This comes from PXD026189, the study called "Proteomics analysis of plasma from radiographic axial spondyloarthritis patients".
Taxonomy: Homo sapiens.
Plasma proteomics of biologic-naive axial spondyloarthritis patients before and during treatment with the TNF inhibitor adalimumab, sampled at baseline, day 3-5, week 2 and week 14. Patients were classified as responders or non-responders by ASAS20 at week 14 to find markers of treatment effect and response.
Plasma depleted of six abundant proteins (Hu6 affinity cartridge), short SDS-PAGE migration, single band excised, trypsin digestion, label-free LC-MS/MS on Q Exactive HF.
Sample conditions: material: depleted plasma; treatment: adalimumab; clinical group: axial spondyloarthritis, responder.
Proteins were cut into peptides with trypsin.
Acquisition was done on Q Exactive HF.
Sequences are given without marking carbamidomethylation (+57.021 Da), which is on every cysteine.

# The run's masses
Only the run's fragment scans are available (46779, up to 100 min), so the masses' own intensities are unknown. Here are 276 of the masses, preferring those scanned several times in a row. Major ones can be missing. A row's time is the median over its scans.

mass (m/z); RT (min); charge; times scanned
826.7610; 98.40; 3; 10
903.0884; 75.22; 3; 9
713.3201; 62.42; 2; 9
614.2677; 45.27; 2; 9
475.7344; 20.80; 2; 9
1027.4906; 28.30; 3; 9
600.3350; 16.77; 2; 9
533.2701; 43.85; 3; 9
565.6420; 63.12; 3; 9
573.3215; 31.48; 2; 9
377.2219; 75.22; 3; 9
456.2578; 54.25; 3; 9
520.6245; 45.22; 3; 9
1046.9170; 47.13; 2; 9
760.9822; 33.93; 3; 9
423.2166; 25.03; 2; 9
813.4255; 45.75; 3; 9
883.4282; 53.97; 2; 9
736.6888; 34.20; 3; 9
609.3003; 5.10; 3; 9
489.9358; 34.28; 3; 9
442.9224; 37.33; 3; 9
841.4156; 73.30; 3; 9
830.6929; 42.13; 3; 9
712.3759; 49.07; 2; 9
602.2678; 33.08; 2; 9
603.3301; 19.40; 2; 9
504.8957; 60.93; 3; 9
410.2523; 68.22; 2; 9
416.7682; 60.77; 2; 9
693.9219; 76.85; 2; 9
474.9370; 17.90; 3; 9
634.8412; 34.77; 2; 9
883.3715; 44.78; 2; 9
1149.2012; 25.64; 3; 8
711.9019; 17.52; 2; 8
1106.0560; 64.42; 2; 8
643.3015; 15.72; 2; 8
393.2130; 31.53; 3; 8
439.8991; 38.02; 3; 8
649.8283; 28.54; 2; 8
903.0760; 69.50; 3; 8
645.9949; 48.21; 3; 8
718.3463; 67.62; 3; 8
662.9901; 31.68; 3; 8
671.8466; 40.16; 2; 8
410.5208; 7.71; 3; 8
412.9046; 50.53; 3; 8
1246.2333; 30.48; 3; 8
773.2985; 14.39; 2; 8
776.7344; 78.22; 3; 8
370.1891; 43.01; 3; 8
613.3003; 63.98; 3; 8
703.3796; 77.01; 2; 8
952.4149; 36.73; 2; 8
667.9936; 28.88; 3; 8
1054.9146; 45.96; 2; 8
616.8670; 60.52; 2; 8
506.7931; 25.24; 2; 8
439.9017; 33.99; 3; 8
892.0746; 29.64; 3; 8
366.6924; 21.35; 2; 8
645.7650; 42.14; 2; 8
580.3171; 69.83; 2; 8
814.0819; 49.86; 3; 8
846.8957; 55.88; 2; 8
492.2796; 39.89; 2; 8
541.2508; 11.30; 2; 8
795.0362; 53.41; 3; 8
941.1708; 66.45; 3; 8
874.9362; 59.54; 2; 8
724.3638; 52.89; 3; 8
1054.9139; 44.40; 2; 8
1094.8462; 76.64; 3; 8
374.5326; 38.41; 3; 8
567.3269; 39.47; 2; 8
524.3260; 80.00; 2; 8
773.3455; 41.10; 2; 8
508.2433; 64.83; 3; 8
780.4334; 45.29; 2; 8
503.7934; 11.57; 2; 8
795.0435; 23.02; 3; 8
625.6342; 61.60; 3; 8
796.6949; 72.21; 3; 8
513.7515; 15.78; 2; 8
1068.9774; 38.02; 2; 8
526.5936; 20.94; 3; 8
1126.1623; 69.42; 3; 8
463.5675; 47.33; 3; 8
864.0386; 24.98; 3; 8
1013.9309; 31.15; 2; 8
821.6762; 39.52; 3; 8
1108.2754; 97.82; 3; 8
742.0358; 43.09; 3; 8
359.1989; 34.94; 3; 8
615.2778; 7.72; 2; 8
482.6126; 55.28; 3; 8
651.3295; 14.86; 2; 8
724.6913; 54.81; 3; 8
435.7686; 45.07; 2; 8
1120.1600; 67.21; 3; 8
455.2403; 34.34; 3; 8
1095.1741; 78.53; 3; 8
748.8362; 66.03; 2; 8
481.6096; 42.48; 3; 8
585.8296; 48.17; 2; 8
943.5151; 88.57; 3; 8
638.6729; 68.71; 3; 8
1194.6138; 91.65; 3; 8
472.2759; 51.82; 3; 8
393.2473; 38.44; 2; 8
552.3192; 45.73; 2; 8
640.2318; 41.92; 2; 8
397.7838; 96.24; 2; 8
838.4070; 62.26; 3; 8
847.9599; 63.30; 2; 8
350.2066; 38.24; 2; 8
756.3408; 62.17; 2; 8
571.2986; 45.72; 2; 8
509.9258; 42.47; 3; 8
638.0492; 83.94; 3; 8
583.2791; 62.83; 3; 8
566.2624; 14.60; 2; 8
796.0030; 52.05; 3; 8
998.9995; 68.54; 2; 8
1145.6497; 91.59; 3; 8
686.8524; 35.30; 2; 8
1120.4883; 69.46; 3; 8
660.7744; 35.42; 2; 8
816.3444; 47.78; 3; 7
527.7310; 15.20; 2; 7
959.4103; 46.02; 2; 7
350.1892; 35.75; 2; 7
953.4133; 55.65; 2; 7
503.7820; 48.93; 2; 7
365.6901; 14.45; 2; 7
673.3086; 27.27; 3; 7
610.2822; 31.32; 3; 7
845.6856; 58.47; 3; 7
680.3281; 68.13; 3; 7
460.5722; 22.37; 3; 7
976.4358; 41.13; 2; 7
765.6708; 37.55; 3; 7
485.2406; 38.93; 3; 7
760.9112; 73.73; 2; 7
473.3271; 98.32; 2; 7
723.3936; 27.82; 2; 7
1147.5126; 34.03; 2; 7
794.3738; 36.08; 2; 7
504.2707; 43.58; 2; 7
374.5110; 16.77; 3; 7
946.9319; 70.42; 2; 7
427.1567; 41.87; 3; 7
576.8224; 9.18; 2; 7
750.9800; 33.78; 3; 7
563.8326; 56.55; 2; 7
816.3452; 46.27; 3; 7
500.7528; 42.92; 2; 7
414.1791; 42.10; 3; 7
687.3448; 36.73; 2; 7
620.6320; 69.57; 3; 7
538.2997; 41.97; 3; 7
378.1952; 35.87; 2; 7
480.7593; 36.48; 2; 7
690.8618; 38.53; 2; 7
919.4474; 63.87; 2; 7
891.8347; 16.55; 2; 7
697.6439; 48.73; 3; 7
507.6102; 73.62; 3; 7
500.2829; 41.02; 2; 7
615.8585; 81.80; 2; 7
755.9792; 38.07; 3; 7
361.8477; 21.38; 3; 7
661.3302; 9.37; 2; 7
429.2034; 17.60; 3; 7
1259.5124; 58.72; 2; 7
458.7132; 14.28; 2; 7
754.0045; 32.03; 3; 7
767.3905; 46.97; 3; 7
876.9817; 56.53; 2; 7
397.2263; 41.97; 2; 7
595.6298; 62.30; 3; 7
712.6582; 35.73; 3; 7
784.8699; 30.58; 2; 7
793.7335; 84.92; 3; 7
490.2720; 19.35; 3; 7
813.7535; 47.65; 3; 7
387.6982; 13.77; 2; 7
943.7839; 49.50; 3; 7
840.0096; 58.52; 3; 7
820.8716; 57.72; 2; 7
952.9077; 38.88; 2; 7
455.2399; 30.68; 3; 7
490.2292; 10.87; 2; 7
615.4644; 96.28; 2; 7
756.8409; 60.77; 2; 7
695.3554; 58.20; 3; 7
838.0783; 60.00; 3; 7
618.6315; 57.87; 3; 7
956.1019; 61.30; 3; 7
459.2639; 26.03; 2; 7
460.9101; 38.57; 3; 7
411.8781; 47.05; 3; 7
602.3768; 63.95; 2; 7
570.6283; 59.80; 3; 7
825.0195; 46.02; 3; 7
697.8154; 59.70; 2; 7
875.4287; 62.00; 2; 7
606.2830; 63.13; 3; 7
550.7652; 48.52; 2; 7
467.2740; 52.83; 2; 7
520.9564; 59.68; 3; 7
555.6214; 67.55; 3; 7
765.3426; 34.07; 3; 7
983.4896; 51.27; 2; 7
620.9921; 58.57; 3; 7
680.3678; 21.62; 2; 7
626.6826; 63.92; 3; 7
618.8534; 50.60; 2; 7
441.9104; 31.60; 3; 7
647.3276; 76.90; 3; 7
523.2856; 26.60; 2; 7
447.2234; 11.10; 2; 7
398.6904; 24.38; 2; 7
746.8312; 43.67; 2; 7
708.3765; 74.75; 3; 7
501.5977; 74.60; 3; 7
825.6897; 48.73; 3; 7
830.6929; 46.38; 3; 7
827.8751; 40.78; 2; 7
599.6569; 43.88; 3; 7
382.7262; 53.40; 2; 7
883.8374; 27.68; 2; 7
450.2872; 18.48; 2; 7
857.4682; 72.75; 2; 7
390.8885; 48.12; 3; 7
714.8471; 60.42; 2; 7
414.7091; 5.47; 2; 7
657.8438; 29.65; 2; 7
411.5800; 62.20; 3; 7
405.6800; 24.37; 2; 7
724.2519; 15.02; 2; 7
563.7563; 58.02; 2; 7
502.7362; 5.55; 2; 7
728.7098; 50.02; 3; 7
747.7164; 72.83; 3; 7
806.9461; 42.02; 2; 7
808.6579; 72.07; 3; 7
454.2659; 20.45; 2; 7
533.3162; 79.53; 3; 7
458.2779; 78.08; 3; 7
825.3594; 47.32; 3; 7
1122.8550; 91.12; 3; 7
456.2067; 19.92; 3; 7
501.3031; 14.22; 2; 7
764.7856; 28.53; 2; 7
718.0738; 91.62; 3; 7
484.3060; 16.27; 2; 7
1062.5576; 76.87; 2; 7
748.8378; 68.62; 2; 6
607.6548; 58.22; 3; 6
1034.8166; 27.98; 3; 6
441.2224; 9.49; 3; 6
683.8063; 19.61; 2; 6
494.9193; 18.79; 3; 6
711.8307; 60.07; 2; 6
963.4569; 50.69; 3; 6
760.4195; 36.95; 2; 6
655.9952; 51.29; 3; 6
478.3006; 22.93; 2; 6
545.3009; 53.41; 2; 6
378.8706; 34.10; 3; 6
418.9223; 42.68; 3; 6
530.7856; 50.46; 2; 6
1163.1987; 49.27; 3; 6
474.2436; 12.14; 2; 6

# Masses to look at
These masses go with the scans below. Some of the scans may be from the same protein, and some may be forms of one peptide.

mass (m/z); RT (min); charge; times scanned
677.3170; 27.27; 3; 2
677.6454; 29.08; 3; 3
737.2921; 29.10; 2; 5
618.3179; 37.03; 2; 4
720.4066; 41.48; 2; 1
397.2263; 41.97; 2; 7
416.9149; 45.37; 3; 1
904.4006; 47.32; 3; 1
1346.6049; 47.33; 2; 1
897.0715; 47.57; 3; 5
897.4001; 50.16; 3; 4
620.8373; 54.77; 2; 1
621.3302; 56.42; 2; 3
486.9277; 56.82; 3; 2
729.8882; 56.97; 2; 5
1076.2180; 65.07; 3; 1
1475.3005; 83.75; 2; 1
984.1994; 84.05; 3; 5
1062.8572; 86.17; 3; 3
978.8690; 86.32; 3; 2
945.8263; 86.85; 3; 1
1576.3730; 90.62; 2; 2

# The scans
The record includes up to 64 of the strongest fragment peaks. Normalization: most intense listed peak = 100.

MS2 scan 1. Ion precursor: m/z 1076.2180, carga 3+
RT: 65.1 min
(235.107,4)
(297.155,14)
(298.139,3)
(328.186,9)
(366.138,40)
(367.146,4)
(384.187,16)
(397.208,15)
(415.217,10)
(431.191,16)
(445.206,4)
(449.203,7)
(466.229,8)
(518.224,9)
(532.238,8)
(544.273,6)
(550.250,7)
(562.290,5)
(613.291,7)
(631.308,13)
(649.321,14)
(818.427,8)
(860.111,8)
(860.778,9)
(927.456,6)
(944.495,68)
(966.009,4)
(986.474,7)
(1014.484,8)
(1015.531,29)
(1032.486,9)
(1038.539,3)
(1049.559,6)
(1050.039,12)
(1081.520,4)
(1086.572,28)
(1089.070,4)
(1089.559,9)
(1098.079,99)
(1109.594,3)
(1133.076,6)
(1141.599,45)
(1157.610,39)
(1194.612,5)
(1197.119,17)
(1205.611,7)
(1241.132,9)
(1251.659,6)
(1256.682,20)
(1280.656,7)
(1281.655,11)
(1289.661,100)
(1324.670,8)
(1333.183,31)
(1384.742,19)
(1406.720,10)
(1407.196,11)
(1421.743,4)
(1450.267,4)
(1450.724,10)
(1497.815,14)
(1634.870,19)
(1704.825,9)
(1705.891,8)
What each peak is: 944.495: y(8)+, 1015.531: y(9)+ +A, 1086.572: y(10)+ +A, 1157.610: y(11)+ +A, 1256.682: y(12)+ +V, 1384.742: y(13)+ +Q, 1497.815: y(14)+ +L, 1634.870: y(15)+ +H, 1705.891: y(16)+ +A, 1049.559: y(20)++, 1098.079: y(21)++ +P, 1141.599: y(22)++ +S, 1205.611: y(23)++ +Q, 1241.132: y(24)++ +A, 1289.661: y(25)++ +P, 1333.183: y(26)++ +S, 1406.720: y(27)++ +F, 328.186: b(3)+ +VDL, 415.217: b(4)+ +S, 562.290: b(5)+ +F, 649.321: b(6)+ +S, 1032.486: b(10)+, 1089.070: y(21)-H2O++, 1089.559: y(21)-NH3++, 1197.119: y(23)-NH3++, 1280.656: y(25)-H2O++, 1324.670: y(26)-NH3++, 397.208: b(4)-H2O+, 544.273: b(5)-H2O+, 631.308: b(6)-H2O+, 927.456: b(9)-H2O+, 1014.484: b(10)-H2O+, 1133.076: b(23)-H2O++, 235.107: internal SF, 297.155: internal PAQ, 384.187: internal SPAQ
Candidates, best first:
#1 VDLSFSPAQSPPASHAHLQVAAAPQSLCALR 99%

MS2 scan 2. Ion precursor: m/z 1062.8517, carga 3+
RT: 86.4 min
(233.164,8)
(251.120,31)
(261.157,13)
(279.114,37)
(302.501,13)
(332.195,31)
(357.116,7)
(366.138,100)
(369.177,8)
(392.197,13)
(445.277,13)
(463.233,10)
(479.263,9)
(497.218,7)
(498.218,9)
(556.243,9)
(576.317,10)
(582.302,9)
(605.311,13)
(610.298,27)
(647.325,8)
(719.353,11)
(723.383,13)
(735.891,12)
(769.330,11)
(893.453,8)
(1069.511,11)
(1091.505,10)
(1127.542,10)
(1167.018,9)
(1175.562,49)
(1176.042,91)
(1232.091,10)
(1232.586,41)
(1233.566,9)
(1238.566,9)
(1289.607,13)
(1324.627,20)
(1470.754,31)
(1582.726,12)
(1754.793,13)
What each peak is: 261.157: y(2)+ +NK, 332.195: y(3)+ +A, 445.277: y(4)+ +L, 605.311: y(5)+ +C, 1091.505: y(9)+, 1238.566: y(10)+ +F, 1582.726: y(13)+ +SEK, 1754.793: y(15)+ +GD, 1176.042: y(21)++, 1232.586: y(22)++ +L, 1324.627: y(24)++ +AI, 279.114: b(2)+ +MF, 392.197: b(3)+ +I, 610.298: b(5)+ +FA, 723.383: b(6)+ +I, 1167.018: y(21)-H2O++, 251.120: a(2)+, 479.263: internal FIFA, 498.218: internal PDGEV
Candidates, best first:
#1 MFIFAILPDGEVVGDSEKFEIEN(deam)CLANK 55%
#2 something unlisted 45%

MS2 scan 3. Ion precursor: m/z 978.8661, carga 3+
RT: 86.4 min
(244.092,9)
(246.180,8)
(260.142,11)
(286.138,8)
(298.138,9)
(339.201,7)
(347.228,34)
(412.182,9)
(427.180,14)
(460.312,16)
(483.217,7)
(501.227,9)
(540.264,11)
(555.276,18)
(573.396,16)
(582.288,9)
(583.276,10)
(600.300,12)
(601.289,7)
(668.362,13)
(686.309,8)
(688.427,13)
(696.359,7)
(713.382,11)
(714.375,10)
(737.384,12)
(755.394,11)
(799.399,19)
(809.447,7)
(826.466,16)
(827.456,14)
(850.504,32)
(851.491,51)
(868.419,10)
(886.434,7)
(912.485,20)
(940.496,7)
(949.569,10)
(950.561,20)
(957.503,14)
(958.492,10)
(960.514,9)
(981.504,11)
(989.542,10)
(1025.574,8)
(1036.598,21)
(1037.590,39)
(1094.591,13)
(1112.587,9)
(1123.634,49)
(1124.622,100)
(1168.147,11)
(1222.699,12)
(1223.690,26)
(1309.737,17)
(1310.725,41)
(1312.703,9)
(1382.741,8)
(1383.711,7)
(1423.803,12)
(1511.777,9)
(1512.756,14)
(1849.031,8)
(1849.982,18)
What each peak is: 246.180: y(2)+ +VK, 347.228: y(3)+ +T, 460.312: y(4)+ +L, 573.396: y(5)+ +L, 688.427: y(6)+ +N(deam), 851.491: y(7)+ +Y, 950.561: y(8)+ +V, 1037.590: y(9)+ +S, 1124.622: y(10)+ +S, 1223.690: y(11)+ +V, 1310.725: y(12)+ +S, 1423.803: y(13)+ +L, 1849.982: y(17)+, 989.542: y(18)++ +K, 1168.147: y(21)++ +LLM, 286.138: b(3)+ +AVD, 501.227: b(5)+ +QS, 600.300: b(6)+ +V, 713.382: b(7)+ +L, 826.466: b(8)+ +L, 957.503: b(9)+ +M, 1382.741: b(13)+, 1511.777: b(14)+ +E, 483.217: b(5)-H2O+, 582.288: b(6)-H2O+, 583.276: b(6)-NH3+, 696.359: b(7)-NH3+, 809.447: b(8)-NH3+, 940.496: b(9)-NH3+, 244.092: internal DQ, 260.142: internal MK, 298.138: internal PEA, 427.180: internal PEAE, 540.264: internal PEAEL
Candidates, best first:
#1 AVDQSVLLMKPEAELSVSSVYN(deam)LLTVK 99%

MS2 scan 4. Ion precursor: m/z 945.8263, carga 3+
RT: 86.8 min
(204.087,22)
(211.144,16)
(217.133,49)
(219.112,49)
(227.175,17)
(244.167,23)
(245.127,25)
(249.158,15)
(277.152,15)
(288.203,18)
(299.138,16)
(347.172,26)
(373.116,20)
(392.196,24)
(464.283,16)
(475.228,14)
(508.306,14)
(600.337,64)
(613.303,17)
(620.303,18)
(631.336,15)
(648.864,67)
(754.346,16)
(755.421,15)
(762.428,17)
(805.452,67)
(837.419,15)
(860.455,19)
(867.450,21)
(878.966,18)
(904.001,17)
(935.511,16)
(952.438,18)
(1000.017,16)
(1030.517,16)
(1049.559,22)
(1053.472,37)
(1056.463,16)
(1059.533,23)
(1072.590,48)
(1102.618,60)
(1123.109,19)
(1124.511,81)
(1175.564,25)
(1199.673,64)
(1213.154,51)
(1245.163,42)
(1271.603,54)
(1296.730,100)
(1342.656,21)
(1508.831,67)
What each peak is: 508.306: y(4)+, 1508.831: y(13)+, 878.966: y(15)++ +TM(ox), 935.511: y(16)++ +L, 1000.017: y(17)++ +E, 1049.559: y(18)++ +V, 1123.109: y(19)++ +F, 1245.163: y(21)++ +PF, 219.112: b(2)+ +AF, 347.172: b(3)+ +Q, 837.419: b(7)+, 1213.154: y(21)-CH4SO++
Candidates, best first:
#1 AFQPFFVELTM(ox)PYSVIRGEVFTLK 90%

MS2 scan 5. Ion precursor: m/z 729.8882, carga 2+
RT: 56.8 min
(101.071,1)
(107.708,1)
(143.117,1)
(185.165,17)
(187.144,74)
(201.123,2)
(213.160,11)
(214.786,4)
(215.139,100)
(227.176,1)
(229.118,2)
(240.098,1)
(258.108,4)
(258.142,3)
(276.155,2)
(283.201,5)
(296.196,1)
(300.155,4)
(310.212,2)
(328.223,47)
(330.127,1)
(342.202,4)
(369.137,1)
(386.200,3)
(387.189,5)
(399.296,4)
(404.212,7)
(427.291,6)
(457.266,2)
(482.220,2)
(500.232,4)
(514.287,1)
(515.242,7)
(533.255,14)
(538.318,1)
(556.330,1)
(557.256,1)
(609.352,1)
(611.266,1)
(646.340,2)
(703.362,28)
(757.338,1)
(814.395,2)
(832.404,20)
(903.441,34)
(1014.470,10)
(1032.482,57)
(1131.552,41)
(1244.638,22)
What each peak is: 276.155: y(2)+ +EK, 404.212: y(3)+ +Q, 533.255: y(4)+ +E, 646.340: y(5)+ +I, 703.362: y(6)+ +G, 832.404: y(7)+ +E, 903.441: y(8)+ +A, 1032.482: y(9)+ +E, 1131.552: y(10)+ +V, 1244.638: y(11)+ +L, 215.139: b(2)+ +TL, 328.223: b(3)+ +L, 427.291: b(4)+ +V, 556.330: b(5)+ +E, 258.142: y(2)-H2O+, 386.200: y(3)-H2O+, 387.189: y(3)-NH3+, 515.242: y(4)-H2O+, 814.395: y(7)-H2O+, 1014.470: y(9)-H2O+, 310.212: b(3)-H2O+, 538.318: b(5)-H2O+, 187.144: a(2)+, 399.296: a(4)+, 185.165: internal LV-CO, 201.123: internal VE-CO, 213.160: internal LV, 227.176: internal LL, 229.118: internal VE, 240.098: internal EQ-H2O, 258.108: internal EQ, 300.155: internal VEA, 330.127: internal EAE, 342.202: internal LVE, 500.232: internal IEQE, 101.071: Q immonium
Candidates, best first:
#1 TLLVEAEGIEQEK 99%

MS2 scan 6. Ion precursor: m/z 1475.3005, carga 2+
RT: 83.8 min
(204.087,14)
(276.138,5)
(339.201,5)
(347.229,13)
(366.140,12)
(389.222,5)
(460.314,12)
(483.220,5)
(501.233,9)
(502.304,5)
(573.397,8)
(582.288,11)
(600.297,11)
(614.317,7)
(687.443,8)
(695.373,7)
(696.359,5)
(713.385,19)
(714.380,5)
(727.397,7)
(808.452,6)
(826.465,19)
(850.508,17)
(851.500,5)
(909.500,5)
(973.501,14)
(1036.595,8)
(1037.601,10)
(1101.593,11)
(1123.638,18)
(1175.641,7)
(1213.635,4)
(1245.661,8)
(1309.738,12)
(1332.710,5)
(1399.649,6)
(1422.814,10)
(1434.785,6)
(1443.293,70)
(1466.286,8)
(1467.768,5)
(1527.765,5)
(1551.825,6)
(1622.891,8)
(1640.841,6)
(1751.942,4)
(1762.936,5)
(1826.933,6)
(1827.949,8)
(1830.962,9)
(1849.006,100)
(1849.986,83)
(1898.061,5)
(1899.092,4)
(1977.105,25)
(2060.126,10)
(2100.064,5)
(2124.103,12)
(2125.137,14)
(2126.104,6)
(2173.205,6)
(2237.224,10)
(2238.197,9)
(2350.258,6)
Compared with scan 3, the neutral mass is about 15.01 Da heavier. Shared peaks include that scan's b(5)+, b(6)+, b(7)+, b(8)+, y(3)+, y(4)+ and y(5)+. Moved by the same mass, divided by the ion's charge: that scan's y(21)++ to 1175.641.
What each peak is: 347.229: y(3)+ +TVK, 460.314: y(4)+ +L, 573.397: y(5)+ +L, 687.443: y(6)+ +N, 850.508: y(7)+ +Y, 1036.595: y(9)+ +SV, 1123.638: y(10)+ +S, 1309.738: y(12)+ +SV, 1422.814: y(13)+ +L, 1622.891: y(15)+ +AE, 1751.942: y(16)+ +E, 1849.006: y(17)+ +P, 1977.105: y(18)+ +K, 2124.103: y(19)+ +M(ox), 2237.224: y(20)+ +L, 2350.258: y(21)+ +L, 1175.641: y(21)++, 1332.710: y(24)++ +QSV, 501.233: b(5)+, 600.297: b(6)+ +V, 713.385: b(7)+ +L, 826.465: b(8)+ +L, 973.501: b(9)+ +M(ox), 1101.593: b(10)+ +K, 1527.765: b(14)+, 1640.841: b(15)+ +L, 1826.933: b(17)+ +SV, 2100.064: b(20)+ +SSV, 1245.661: b(23)++ +YNL, 1830.962: y(17)-H2O+, 2060.126: y(19)-CH4SO+, 2173.205: y(20)-CH4SO+, 483.220: b(5)-H2O+, 582.288: b(6)-H2O+, 695.373: b(7)-H2O+, 696.359: b(7)-NH3+, 808.452: b(8)-H2O+, 909.500: b(9)-CH4SO+, 1037.601: b(10)-CH4SO+, 1849.986: b(18)-CH4SO+, 1443.293: prec-CH4SO++, 1466.286: prec-H2O++, 276.138: internal M(ox)K, 389.222: internal LM(ox)K, 502.304: internal LLM(ox)K, 1827.949: b(17)+ iso1
Candidates, best first:
#1 AVDQSVLLM(ox)KPEAELSVSSVYNLLTVK 99%

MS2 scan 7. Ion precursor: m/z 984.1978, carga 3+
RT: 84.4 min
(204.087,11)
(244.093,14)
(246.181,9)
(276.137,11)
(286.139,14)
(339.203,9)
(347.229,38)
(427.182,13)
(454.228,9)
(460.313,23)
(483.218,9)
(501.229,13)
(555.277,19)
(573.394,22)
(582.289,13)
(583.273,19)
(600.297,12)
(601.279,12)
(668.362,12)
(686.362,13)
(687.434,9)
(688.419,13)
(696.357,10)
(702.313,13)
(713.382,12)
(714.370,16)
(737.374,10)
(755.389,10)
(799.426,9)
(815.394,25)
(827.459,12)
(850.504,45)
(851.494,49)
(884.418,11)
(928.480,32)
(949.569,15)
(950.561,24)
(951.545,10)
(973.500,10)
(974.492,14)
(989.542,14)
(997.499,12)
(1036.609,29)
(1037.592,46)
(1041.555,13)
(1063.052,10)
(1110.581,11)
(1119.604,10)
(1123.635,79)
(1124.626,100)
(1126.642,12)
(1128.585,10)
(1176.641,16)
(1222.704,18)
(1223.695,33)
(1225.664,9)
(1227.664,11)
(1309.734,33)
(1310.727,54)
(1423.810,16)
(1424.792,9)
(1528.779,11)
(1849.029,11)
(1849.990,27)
Relative to scan 6, the neutral mass is about 0.99 Da heavier. Recurring here: that scan's b(5)+, b(6)+, b(7)+, b(9)+, y(3)+, y(4)+ and y(5)+. Moved by the same mass: scan 6's y(6)+ to 688.419, y(7)+ to 851.494, y(9)+ to 1037.592, y(10)+ to 1124.626, y(12)+ to 1310.727.
What each peak is: 246.181: y(2)+ +VK, 347.229: y(3)+ +T, 460.313: y(4)+ +L, 573.394: y(5)+ +L, 688.419: y(6)+ +N(deam), 851.494: y(7)+ +Y, 950.561: y(8)+ +V, 1037.592: y(9)+ +S, 1124.626: y(10)+ +S, 1223.695: y(11)+ +V, 1310.727: y(12)+ +S, 1423.810: y(13)+ +L, 1849.990: y(17)+, 989.542: y(18)++ +K, 1063.052: y(19)++ +M(ox), 1119.604: y(20)++ +L, 1225.664: y(22)++ +VL, 286.139: b(3)+ +AVD, 501.229: b(5)+ +QS, 600.297: b(6)+ +V, 713.382: b(7)+ +L, 973.500: b(9)+ +LM(ox), 1110.581: y(20)-H2O++, 483.218: b(5)-H2O+, 582.289: b(6)-H2O+, 583.273: b(6)-NH3+, 696.357: b(7)-NH3+, 755.389: b(14)-H2O++, 1041.555: b(20)-H2O++, 244.093: internal DQ, 276.137: internal M(ox)K, 427.182: internal PEAE
Candidates, best first:
#1 AVDQSVLLM(ox)KPEAELSVSSVYN(deam)LLTVK 55%
#2 something unlisted 45%

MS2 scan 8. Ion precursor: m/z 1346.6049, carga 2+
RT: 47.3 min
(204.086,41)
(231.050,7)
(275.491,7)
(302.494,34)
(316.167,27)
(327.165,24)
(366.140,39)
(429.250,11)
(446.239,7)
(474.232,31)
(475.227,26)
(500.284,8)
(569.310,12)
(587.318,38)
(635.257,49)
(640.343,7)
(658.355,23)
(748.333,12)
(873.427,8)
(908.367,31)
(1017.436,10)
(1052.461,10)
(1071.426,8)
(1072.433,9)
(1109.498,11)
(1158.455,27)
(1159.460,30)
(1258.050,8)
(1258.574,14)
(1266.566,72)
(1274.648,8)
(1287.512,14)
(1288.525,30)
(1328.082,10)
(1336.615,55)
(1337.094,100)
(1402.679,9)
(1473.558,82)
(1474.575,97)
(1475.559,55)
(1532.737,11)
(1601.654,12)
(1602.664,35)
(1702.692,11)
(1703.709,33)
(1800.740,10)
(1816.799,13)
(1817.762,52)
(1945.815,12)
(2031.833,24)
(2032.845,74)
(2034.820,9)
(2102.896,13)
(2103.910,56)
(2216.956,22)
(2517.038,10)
What each peak is: 475.227: y(4)+, 635.257: y(5)+ +C, 748.333: y(6)+ +I, 908.367: y(7)+ +C, 1071.426: y(8)+ +Y, 1158.455: y(9)+ +S, 1287.512: y(10)+ +E, 1473.558: y(12)+ +GE, 1601.654: y(13)+ +K, 1702.692: y(14)+ +T, 1817.762: y(15)+ +N(deam), 1945.815: y(16)+ +Q, 2032.845: y(17)+ +S, 2103.910: y(18)+ +A, 2216.956: y(19)+ +L, 1266.566: y(22)++ +PAF, 327.165: b(4)+, 474.232: b(5)+ +F, 587.318: b(6)+ +L, 658.355: b(7)+ +A, 1274.648: b(13)+, 1532.737: b(15)+ +EE, 1800.740: y(15)-NH3+, 1258.050: y(22)-NH3++, 569.310: b(6)-H2O+, 640.343: b(7)-H2O+, 446.239: a(5)+, 1336.615: prec-H2O++, 1337.094: prec-NH3++, 316.167: internal PAF, 429.250: internal PAFL, 500.284: internal PAFLA, 1072.433: y(8)+ iso1, 1159.460: y(9)+ iso1, 1288.525: y(10)+ iso1, 1602.664: y(13)+ iso1, 1703.709: y(14)+ iso1
Candidates, best first:
#1 ASPAFLASQN(deam)TKGEESYCICGNER picked at isotope +2 65%
#2 ASPAFLASQNTKGEESYCICGNER picked at isotope +3 20%
#3 something unlisted 15%
The 1 Da shift has two readings: isotope or deamidation.

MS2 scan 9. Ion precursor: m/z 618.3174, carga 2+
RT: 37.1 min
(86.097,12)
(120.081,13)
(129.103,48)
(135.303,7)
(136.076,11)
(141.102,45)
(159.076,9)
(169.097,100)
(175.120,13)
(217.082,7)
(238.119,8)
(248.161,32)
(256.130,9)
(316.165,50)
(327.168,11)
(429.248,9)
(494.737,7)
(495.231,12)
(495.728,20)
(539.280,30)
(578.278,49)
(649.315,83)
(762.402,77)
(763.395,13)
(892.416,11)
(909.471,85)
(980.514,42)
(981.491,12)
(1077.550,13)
What each peak is: 248.161: y(2)+ +TK, 578.278: y(5)+ +SQN(deam), 649.315: y(6)+ +A, 762.402: y(7)+ +L, 909.471: y(8)+ +F, 980.514: y(9)+ +A, 1077.550: y(10)+ +P, 539.280: y(10)++, 159.076: b(2)+ +AS, 256.130: b(3)+ +P, 327.168: b(4)+ +A, 129.103: y(1)-H2O+, 238.119: b(3)-H2O+, 141.102: internal PA-CO, 169.097: internal PA, 217.082: internal N(deam)T, 316.165: internal PAF, 429.248: internal PAFL, 86.097: L/I immonium, 120.081: F immonium
Candidates, best first:
#1 ASPAFLASQN(deam)TK 60%
#2 ASPAFLASQ(deam)NTK 40%
Positional isomers that this scan does not fully resolve.

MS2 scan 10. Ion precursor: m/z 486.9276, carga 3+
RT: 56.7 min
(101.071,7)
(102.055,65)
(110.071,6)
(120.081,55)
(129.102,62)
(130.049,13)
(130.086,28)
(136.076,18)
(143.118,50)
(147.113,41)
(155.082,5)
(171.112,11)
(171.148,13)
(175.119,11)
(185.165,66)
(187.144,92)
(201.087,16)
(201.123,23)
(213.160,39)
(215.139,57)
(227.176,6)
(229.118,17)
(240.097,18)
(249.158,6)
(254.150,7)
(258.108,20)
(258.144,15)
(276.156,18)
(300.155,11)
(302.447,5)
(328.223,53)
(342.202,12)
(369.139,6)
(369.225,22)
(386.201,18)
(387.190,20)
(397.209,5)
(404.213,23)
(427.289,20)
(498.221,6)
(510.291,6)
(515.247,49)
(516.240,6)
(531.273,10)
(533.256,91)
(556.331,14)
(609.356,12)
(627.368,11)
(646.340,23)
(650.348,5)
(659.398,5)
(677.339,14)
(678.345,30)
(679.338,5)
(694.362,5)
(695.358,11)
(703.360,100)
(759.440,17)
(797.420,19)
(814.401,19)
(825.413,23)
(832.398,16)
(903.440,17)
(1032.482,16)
The same neutral mass as scan 5, at another charge and at about the same time. The peaks in common include scan 5's y(2)+, y(3)+, y(4)+, y(5)+, y(6)+, y(7)+, y(8)+ and y(9)+.
What each peak is: 147.113: y(1)+ +K, 276.156: y(2)+ +E, 404.213: y(3)+ +Q, 533.256: y(4)+ +E, 646.340: y(5)+ +I, 703.360: y(6)+ +G, 832.398: y(7)+ +E, 903.440: y(8)+ +A, 1032.482: y(9)+ +E, 215.139: b(2)+ +TL, 328.223: b(3)+ +L, 427.289: b(4)+ +V, 556.331: b(5)+ +E, 627.368: b(6)+ +A, 129.102: y(1)-H2O+, 130.086: y(1)-NH3+, 258.144: y(2)-H2O+, 386.201: y(3)-H2O+, 387.190: y(3)-NH3+, 515.247: y(4)-H2O+, 609.356: b(6)-H2O+, 187.144: a(2)+, 143.118: internal GI-CO, 171.112: internal GI, 185.165: internal LV-CO, 201.087: internal EA, 201.123: internal VE-CO, 213.160: internal LV, 227.176: internal LL, 229.118: internal VE, 240.097: internal EQ-H2O, 258.108: internal EQ, 300.155: internal VEA, 342.202: internal LVE, 101.071: Q immonium, 102.055: E immonium
Candidates, best first:
#1 TLLVEAEGIEQEK 99%

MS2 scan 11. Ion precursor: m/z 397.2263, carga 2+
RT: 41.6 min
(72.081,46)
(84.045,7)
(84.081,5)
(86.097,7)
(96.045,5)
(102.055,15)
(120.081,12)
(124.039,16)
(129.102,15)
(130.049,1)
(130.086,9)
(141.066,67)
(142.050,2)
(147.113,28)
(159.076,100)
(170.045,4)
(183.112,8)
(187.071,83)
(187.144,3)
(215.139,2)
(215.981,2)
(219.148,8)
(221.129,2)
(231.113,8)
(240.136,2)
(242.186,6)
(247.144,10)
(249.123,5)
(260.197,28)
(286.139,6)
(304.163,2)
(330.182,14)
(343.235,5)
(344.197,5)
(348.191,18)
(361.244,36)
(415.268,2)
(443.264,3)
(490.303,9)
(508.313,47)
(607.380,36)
What each peak is: 147.113: y(1)+ +K, 260.197: y(2)+ +L, 361.244: y(3)+ +T, 508.313: y(4)+ +F, 607.380: y(5)+ +V, 187.071: b(2)+ +GE, 286.139: b(3)+ +V, 129.102: y(1)-H2O+, 130.086: y(1)-NH3+, 242.186: y(2)-H2O+, 343.235: y(3)-H2O+, 490.303: y(4)-H2O+, 159.076: a(2)+, 187.144: internal TL-CO, 215.139: internal TL, 219.148: internal VF-CO, 221.129: internal FT-CO, 231.113: internal FT-H2O, 247.144: internal VF, 249.123: internal FT, 330.182: internal VFT-H2O, 348.191: internal VFT, 72.081: V immonium, 84.045: E-H2O immonium, 84.081: K-NH3 immonium, 86.097: L/I immonium, 102.055: E immonium, 120.081: F immonium
Candidates, best first:
#1 GEVFTLK 99%

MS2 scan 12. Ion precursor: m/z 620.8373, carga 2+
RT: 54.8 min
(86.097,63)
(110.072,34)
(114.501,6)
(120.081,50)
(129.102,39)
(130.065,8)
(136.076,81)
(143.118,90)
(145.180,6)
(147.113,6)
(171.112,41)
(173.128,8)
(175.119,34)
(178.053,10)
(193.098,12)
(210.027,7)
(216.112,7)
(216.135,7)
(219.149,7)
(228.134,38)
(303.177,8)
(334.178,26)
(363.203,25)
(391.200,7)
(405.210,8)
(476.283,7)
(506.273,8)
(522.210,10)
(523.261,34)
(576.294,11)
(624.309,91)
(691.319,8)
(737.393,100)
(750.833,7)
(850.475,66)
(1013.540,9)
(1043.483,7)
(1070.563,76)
What each peak is: 175.119: y(1)+ +R, 303.177: y(2)+ +Q, 523.261: y(4)+ +GY, 624.309: y(5)+ +T, 737.393: y(6)+ +I, 850.475: y(7)+ +L, 1013.540: y(8)+ +Y, 1070.563: y(9)+ +G, 171.112: b(2)+ +AV, 228.134: b(3)+ +G, 391.200: b(4)+ +Y, 143.118: a(2)+, 363.203: a(4)+, 334.178: internal GYL, 86.097: L/I immonium, 136.076: Y immonium
Candidates, best first:
#1 AVGYLITGYQR 99%

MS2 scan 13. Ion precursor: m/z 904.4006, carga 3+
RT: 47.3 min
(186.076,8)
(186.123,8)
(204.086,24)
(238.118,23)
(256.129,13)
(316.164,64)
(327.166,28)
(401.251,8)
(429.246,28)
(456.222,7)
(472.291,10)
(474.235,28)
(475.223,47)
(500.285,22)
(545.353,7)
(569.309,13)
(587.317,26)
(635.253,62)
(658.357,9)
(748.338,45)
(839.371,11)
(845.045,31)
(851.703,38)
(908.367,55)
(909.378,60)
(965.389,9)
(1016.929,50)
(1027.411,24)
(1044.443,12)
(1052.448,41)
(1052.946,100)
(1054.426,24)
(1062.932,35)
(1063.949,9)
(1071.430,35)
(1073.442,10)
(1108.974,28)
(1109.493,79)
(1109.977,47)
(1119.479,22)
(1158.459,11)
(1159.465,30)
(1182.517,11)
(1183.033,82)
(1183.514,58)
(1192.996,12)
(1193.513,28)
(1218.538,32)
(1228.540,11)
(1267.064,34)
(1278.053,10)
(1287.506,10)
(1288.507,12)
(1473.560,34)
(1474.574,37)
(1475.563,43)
What each peak is: 475.223: y(4)+, 238.118: y(4)++, 635.253: y(5)+ +C, 748.338: y(6)+ +I, 908.367: y(7)+ +C, 1071.430: y(8)+ +Y, 1158.459: y(9)+ +S, 1287.506: y(10)+ +E, 1027.411: y(17)++, 1062.932: y(18)++ +A, 1119.479: y(19)++ +L, 1192.996: y(20)++ +F, 1228.540: y(21)++ +A, 851.703: y(22)+++ +P, 256.129: b(3)+ +ASP, 327.166: b(4)+ +A, 474.235: b(5)+ +F, 587.317: b(6)+ +L, 658.357: b(7)+ +A, 456.222: b(5)-H2O+, 569.309: b(6)-H2O+, 1109.977: b(20)-H2O++, 316.164: internal PAF, 429.246: internal PAFL, 500.285: internal PAFLA, 909.378: y(7)+ iso1, 1288.507: y(10)+ iso1
Candidates, best first:
#1 ASPAFLASQNTKGEESYCICGNER + a sodium ion in place of a proton (+21.982 Da) (site open) 90%

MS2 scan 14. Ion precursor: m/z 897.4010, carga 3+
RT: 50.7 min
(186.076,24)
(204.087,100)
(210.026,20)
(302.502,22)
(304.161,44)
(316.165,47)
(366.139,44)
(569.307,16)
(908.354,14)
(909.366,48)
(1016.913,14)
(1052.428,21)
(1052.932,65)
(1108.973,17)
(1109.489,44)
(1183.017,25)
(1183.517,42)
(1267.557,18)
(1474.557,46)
Relative to scan 13, the neutral mass is about 21.00 Da lighter. Shifted by that mass, divided by the ion's charge: that scan's y(17)++ to 1016.913, y(18)++ to 1052.428, y(19)++ to 1108.973.
What each peak is: 304.161: y(2)+ +ER, 909.366: y(7)+, 1474.557: y(12)+, 1016.913: y(17)++, 1052.428: y(18)++ +A, 1108.973: y(19)++ +L, 569.307: b(6)-H2O+, 316.165: internal PAF
Candidates, best first:
#1 ASPAFLASQNTKGEESYCICGN(deam)ER 85%
#2 something unlisted 15%

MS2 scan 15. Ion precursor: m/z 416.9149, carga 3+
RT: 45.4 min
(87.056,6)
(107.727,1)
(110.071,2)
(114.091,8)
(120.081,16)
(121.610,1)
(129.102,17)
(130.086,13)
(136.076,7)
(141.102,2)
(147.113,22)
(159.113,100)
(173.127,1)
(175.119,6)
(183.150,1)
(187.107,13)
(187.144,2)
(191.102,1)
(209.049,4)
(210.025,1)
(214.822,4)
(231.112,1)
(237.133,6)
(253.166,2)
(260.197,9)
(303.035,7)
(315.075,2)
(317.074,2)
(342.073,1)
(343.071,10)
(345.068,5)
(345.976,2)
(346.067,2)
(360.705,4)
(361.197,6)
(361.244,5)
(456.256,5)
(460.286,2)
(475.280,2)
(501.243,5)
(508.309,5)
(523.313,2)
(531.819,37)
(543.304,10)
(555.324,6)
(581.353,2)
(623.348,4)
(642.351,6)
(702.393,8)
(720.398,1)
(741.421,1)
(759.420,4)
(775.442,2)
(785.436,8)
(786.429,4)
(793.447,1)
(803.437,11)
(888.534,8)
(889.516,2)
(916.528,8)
Compared with scan 11, the neutral mass is about 455.28 Da heavier. Shared peaks include scan 11's y(1)+, y(2)+, y(3)+ and y(4)+. Shifted by that mass: scan 11's b(2)+ to 642.351 (b(6)+ here), b(3)+ to 741.421 (b(7)+ here).
What each peak is: 147.113: y(1)+ +K, 260.197: y(2)+ +L, 361.244: y(3)+ +T, 508.309: y(4)+ +F, 793.447: y(7)+ +GEV, 475.280: y(8)++ +R, 531.819: y(9)++ +I, 581.353: y(10)++ +V, 187.107: b(2)+ +SV, 642.351: b(6)+, 741.421: b(7)+ +V, 129.102: y(1)-H2O+, 130.086: y(1)-NH3+, 775.442: y(7)-H2O+, 543.304: b(10)-NH3++, 159.113: a(2)+, 456.256: internal IRGE, 120.081: F immonium
Candidates, best first:
#1 SVIRGEVFTLK 99%

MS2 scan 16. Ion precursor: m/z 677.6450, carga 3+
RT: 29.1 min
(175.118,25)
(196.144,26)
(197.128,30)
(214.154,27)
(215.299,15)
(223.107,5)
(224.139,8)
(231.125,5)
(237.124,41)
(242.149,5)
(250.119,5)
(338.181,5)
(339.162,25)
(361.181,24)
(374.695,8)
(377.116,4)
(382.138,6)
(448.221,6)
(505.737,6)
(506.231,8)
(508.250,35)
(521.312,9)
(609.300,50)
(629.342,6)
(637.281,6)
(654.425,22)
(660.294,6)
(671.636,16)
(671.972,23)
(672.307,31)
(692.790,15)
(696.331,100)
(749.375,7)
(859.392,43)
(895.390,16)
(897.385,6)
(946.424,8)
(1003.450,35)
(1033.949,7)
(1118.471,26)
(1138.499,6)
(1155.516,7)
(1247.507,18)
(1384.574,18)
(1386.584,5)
What each peak is: 175.118: y(1)+ +R, 361.181: y(3)+ +GE, 508.250: y(4)+ +F, 609.300: y(5)+ +T, 696.331: y(6)+ +S, 859.392: y(7)+ +Y, 946.424: y(8)+ +S, 1003.450: y(9)+ +G, 1118.471: y(10)+ +D, 1247.507: y(11)+ +Q(deam), 1384.574: y(12)+ +H, 692.790: y(12)++, 895.390: y(15)++ +NYK, 242.149: b(2)+ +QL, 224.139: b(2)-H2O+, 338.181: b(3)-H2O+, 339.162: b(3)-NH3+, 629.342: b(5)-H2O+, 448.221: b(7)-H2O++, 505.737: b(8)-H2O++, 506.231: b(8)-NH3++, 214.154: a(2)+, 671.636: prec-H2O+++, 671.972: prec-NH3+++, 382.138: internal HQ(deam)D, 672.307: prec-NH3+++ iso1
Candidates, best first:
#1 QLNYKHQ(deam)DGSYSTFGER 99%

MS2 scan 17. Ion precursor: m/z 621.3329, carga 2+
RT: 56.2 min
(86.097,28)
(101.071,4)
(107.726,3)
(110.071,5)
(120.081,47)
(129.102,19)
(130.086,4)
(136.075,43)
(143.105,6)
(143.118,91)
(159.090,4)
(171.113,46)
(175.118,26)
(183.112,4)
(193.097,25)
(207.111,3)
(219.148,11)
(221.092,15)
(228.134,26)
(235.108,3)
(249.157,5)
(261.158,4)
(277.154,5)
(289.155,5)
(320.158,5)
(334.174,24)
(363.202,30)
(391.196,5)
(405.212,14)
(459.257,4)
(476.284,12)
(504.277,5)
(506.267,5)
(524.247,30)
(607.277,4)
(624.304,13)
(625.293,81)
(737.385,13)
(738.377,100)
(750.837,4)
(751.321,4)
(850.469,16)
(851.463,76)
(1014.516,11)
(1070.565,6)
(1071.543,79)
Against scan 12, this peptide measures about 0.99 Da heavier. Shared peaks include scan 12's b(2)+, b(3)+, b(4)+ and y(1)+. Moved by the same mass: that scan's y(4)+ to 524.247, y(5)+ to 625.293, y(6)+ to 738.377, y(7)+ to 851.463, y(8)+ to 1014.516.
What each peak is: 175.118: y(1)+ +R, 524.247: y(4)+ +GYQ(deam), 625.293: y(5)+ +T, 738.377: y(6)+ +I, 851.463: y(7)+ +L, 1014.516: y(8)+ +Y, 1071.543: y(9)+ +G, 171.113: b(2)+ +AV, 228.134: b(3)+ +G, 391.196: b(4)+ +Y, 504.277: b(5)+ +L, 607.277: y(5)-H2O+, 143.118: a(2)+, 363.202: a(4)+, 476.284: a(5)+, 193.097: internal GY-CO, 221.092: internal GY, 249.157: internal YL-CO, 277.154: internal YL, 320.158: internal VGY, 334.174: internal GYL, 86.097: L/I immonium, 136.075: Y immonium
Candidates, best first:
#1 AVGYLITGYQ(deam)R 95%

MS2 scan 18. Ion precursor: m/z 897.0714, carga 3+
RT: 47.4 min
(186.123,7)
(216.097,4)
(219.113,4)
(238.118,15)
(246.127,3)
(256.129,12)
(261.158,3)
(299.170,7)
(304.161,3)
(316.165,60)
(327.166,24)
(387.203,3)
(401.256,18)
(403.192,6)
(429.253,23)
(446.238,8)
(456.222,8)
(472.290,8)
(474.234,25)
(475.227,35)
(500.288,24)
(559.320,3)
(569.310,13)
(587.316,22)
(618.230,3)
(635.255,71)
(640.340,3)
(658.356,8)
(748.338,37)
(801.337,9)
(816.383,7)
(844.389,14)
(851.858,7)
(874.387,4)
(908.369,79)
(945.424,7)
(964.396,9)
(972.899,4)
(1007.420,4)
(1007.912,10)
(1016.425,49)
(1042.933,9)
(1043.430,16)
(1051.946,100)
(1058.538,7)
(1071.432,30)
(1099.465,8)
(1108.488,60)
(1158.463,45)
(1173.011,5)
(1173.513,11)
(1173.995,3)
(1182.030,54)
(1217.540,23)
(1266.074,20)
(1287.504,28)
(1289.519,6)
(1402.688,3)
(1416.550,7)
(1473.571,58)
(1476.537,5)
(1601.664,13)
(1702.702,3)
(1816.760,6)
Against scan 14, the neutral mass is about 0.99 Da lighter. Shared peaks include scan 14's y(2)+. Shifted by that mass, divided by the ion's charge: scan 14's y(7)+ to 908.369, y(12)+ to 1473.571, y(17)++ to 1016.425, y(18)++ to 1051.946, y(19)++ to 1108.488.
What each peak is: 304.161: y(2)+ +ER, 475.227: y(4)+ +GN, 238.118: y(4)++, 635.255: y(5)+ +C, 748.338: y(6)+ +I, 908.369: y(7)+ +C, 1071.432: y(8)+ +Y, 1158.463: y(9)+ +S, 1287.504: y(10)+ +E, 1416.550: y(11)+ +E, 1473.571: y(12)+ +G, 1601.664: y(13)+ +K, 801.337: y(13)++, 1702.702: y(14)+ +T, 851.858: y(14)++, 1816.760: y(15)+ +N, 1016.425: y(17)++ +SQ, 1051.946: y(18)++ +A, 1108.488: y(19)++ +L, 1182.030: y(20)++ +F, 1217.540: y(21)++ +A, 1266.074: y(22)++ +P, 256.129: b(3)+ +ASP, 327.166: b(4)+ +A, 474.234: b(5)+ +F, 587.316: b(6)+ +L, 658.356: b(7)+ +A, 1402.688: b(14)+, 618.230: y(5)-NH3+, 964.396: y(16)-NH3++, 1007.420: y(17)-H2O++, 1007.912: y(17)-NH3++, 1042.933: y(18)-H2O++, 1043.430: y(18)-NH3++, 1173.011: y(20)-H2O++, 1173.513: y(20)-NH3++, 456.222: b(5)-H2O+, 569.310: b(6)-H2O+, 640.340: b(7)-H2O+, 299.170: a(4)+, 446.238: a(5)+, 559.320: a(6)+, 186.123: internal KG, 216.097: internal SQ, 219.113: internal AF, 261.158: internal FL, 316.165: internal PAF, 500.288: internal PAFLA
Candidates, best first:
#1 ASPAFLASQNTKGEESYCICGNER 99%

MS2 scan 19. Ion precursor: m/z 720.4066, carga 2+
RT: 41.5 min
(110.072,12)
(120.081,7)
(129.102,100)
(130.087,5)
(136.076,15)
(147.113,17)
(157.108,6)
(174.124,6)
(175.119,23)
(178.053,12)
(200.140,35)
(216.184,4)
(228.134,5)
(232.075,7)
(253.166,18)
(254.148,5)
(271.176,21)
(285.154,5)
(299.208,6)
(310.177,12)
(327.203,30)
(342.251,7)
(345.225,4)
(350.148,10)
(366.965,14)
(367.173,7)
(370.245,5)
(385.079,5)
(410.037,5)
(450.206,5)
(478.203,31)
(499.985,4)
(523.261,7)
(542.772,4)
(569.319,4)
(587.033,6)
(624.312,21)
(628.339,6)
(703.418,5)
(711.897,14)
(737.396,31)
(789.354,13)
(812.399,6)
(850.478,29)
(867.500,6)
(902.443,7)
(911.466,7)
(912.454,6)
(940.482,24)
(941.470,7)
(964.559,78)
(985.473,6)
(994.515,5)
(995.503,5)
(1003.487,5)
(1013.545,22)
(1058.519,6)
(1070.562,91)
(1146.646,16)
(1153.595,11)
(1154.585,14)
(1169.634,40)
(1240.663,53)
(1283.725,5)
Against scan 12, the neutral mass is about 199.14 Da heavier. The peaks in common include scan 12's y(1)+, y(4)+, y(5)+, y(6)+, y(7)+, y(8)+ and y(9)+. Moved by the same mass: scan 12's b(2)+ to 370.245 (b(4)+ here).
What each peak is: 175.119: y(1)+ +R, 523.261: y(4)+ +GYQ, 624.312: y(5)+ +T, 737.396: y(6)+ +I, 850.478: y(7)+ +L, 1013.545: y(8)+ +Y, 1070.562: y(9)+ +G, 1169.634: y(10)+ +V, 1240.663: y(11)+ +A, 200.140: b(2)+ +AK, 271.176: b(3)+ +A, 370.245: b(4)+ +V, 703.418: b(7)+ +GYL, 569.319: b(11)++, 157.108: y(1)-H2O+, 253.166: b(3)-H2O+, 254.148: b(3)-NH3+, 342.251: a(4)+, 711.897: prec-NH3++, 228.134: internal AVG, 299.208: internal KAV, 136.076: Y immonium
Candidates, best first:
#1 AKAVGYLITGYQR 99%

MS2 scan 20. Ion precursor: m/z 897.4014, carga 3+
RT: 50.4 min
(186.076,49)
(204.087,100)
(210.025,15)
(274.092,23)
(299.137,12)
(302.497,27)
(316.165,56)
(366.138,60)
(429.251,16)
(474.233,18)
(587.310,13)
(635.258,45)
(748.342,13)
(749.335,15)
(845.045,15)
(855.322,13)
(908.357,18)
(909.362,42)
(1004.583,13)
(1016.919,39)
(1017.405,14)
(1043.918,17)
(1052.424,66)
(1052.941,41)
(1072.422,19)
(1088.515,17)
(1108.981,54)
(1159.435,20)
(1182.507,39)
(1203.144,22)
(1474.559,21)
Same neutral mass and time as scan 14, whose y(7)+, y(12)+, y(17)++, y(18)++ and y(19)++ recur. So it is probably the same peptide, although on its own this scan gives no match.
What each peak is: none
Candidates, best first: unassigned

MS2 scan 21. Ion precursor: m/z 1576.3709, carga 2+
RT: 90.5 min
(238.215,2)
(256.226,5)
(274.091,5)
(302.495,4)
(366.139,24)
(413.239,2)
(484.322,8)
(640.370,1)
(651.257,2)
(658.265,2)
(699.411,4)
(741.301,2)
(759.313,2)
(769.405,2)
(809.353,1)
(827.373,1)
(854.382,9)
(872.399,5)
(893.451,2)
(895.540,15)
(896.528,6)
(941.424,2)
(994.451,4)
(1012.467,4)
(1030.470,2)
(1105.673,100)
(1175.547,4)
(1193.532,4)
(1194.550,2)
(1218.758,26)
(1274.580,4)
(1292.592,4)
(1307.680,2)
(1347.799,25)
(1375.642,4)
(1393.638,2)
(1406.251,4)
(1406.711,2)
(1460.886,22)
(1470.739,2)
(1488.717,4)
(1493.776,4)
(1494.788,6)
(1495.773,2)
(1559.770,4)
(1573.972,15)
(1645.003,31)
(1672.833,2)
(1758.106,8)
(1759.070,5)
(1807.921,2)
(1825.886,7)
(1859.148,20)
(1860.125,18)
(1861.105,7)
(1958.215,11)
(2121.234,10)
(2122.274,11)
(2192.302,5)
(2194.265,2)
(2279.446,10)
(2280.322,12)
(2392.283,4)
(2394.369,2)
What each peak is: 484.322: y(4)+, 699.411: y(6)+ +TN, 895.540: y(8)+ +PV, 1105.673: y(10)+ +PL, 1218.758: y(11)+ +I, 1347.799: y(12)+ +E, 1460.886: y(13)+ +L, 1573.972: y(14)+ +L, 1645.003: y(15)+ +A, 1758.106: y(16)+ +I, 1859.148: y(17)+ +T, 1958.215: y(18)+ +V, 2121.234: y(19)+ +Y, 2192.302: y(20)+ +A, 658.265: b(7)+, 759.313: b(8)+ +T, 872.399: b(9)+ +L, 1030.470: b(11)+ +SA, 1193.532: b(12)+ +Y, 1292.592: b(13)+ +V, 1393.638: b(14)+ +T, 741.301: b(8)-H2O+, 854.382: b(9)-H2O+, 941.424: b(10)-H2O+, 1012.467: b(11)-H2O+, 1274.580: b(13)-H2O+, 1375.642: b(14)-H2O+, 1488.717: b(15)-H2O+, 1559.770: b(16)-H2O+, 1672.833: b(17)-H2O+
Candidates, best first:
#1 GGVEDEATLSAYVTIALLEIPLPVTNPIVR picked at isotope +1 99%

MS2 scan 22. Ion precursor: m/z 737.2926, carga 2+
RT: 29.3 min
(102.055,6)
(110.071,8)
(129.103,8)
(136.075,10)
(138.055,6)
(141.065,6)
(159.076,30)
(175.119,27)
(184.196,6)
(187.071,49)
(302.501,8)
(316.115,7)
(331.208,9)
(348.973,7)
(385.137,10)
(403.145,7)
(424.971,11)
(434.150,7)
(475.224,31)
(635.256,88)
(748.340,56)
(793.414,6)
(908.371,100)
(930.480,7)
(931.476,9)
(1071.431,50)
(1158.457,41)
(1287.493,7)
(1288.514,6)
Relative to scan 18, this peptide measures about 1215.62 Da lighter. Shared peaks include scan 18's y(4)+, y(5)+, y(6)+, y(7)+, y(8)+ and y(9)+. Shifted by that mass: that scan's b(14)+ to 187.071 (b(2)+ here).
What each peak is: 175.119: y(1)+ +R, 475.224: y(4)+ +GNE, 635.256: y(5)+ +C, 748.340: y(6)+ +I, 908.371: y(7)+ +C, 1071.431: y(8)+ +Y, 1158.457: y(9)+ +S, 187.071: b(2)+ +GE, 316.115: b(3)+ +E, 403.145: b(4)+ +S, 385.137: b(4)-H2O+, 159.076: a(2)+, 434.150: internal CIC, 102.055: E immonium, 136.075: Y immonium
Candidates, best first:
#1 GEESYCICGNER 99%

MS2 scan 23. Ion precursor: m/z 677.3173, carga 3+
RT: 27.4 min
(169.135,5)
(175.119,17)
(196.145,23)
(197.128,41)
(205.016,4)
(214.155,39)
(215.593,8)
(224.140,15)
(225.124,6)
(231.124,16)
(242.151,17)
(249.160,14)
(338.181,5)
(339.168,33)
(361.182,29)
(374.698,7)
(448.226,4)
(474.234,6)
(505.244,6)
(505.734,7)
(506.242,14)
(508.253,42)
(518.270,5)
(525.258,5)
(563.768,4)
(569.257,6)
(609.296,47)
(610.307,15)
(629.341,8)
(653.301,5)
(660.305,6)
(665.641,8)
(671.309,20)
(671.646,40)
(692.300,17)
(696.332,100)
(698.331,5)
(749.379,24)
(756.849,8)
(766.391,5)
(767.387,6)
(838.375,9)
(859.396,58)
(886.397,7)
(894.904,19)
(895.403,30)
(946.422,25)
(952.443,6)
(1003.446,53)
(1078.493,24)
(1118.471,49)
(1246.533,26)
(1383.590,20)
Relative to scan 16, the neutral mass is about 0.98 Da lighter. Shared peaks include that scan's y(3)+, y(4)+, y(5)+, y(6)+, y(7)+, y(8)+, y(9)+ and y(10)+. Moved by the same mass, divided by the ion's charge: that scan's y(11)+ to 1246.533, y(12)+ to 1383.590, y(12)++ to 692.300, y(15)++ to 894.904.
What each peak is: 175.119: y(1)+ +R, 361.182: y(3)+ +GE, 508.253: y(4)+ +F, 609.296: y(5)+ +T, 696.332: y(6)+ +S, 859.396: y(7)+ +Y, 946.422: y(8)+ +S, 1003.446: y(9)+ +G, 1118.471: y(10)+ +D, 1246.533: y(11)+ +Q, 1383.590: y(12)+ +H, 692.300: y(12)++, 894.904: y(15)++ +NYK, 242.151: b(2)+ +QL, 886.397: y(15)-NH3++, 224.140: b(2)-H2O+, 225.124: b(2)-NH3+, 338.181: b(3)-H2O+, 339.168: b(3)-NH3+, 629.341: b(5)-H2O+, 766.391: b(6)-H2O+, 767.387: b(6)-NH3+, 448.226: b(7)-NH3++, 505.244: b(8)-H2O++, 505.734: b(8)-NH3++, 214.155: a(2)+, 671.309: prec-H2O+++, 671.646: prec-NH3+++, 895.403: y(15)++ iso1
Candidates, best first:
#1 QLNYKHQDGSYSTFGER 99%

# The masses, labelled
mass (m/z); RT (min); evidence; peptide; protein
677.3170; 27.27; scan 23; QLNYKHQDGSYSTFGER; PZP
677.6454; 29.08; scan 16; QLNYKHQ(deam)DGSYSTFGER; PZP
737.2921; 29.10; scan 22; GEESYCICGNER; PZP
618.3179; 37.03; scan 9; ASPAFLASQN(deam)TK (site uncertain); PZP
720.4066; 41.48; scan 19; AKAVGYLITGYQR; PZP
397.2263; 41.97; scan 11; GEVFTLK; PZP
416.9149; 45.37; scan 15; SVIRGEVFTLK; PZP
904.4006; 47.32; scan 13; ASPAFLASQNTKGEESYCICGNER + a sodium ion in place of a proton (+21.982 Da) (site open); PZP
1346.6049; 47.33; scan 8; ASPAFLASQN(deam)TKGEESYCICGNER picked at isotope +2 (uncertain); PZP
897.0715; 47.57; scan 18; ASPAFLASQNTKGEESYCICGNER; PZP
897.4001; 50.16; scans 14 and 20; ASPAFLASQNTKGEESYCICGN(deam)ER; PZP
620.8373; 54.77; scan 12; AVGYLITGYQR; PZP
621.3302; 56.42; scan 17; AVGYLITGYQ(deam)R; PZP
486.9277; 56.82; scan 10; TLLVEAEGIEQEK; PZP
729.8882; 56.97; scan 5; TLLVEAEGIEQEK; PZP
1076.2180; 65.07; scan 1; VDLSFSPAQSPPASHAHLQVAAAPQSLCALR; PZP
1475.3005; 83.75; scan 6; AVDQSVLLM(ox)KPEAELSVSSVYNLLTVK; PZP
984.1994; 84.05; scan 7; AVDQSVLLM(ox)KPEAELSVSSVYN(deam)LLTVK (uncertain); PZP, if the peptide is right
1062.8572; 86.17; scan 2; MFIFAILPDGEVVGDSEKFEIEN(deam)CLANK (uncertain); PZP, if the peptide is right
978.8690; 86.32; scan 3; AVDQSVLLMKPEAELSVSSVYN(deam)LLTVK; PZP
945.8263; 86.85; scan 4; AFQPFFVELTM(ox)PYSVIRGEVFTLK; PZP
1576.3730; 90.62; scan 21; GGVEDEATLSAYVTIALLEIPLPVTNPIVR picked at isotope +1; PZP

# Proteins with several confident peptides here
- Scans 1, 3, 4, 5, 6, 8, 9, 10, 11, 12, 13, 14, 15, 16, 17, 18, 19, 21, 22 and 23: 13 peptides of Pregnancy zone protein (PZP, P20742). These scans cover residues 564-621, 794-817, 836-859, 908-920, 1008-1037 and 1099-1128 of its 1482 residues. Scans 2 and 7 may belong here too.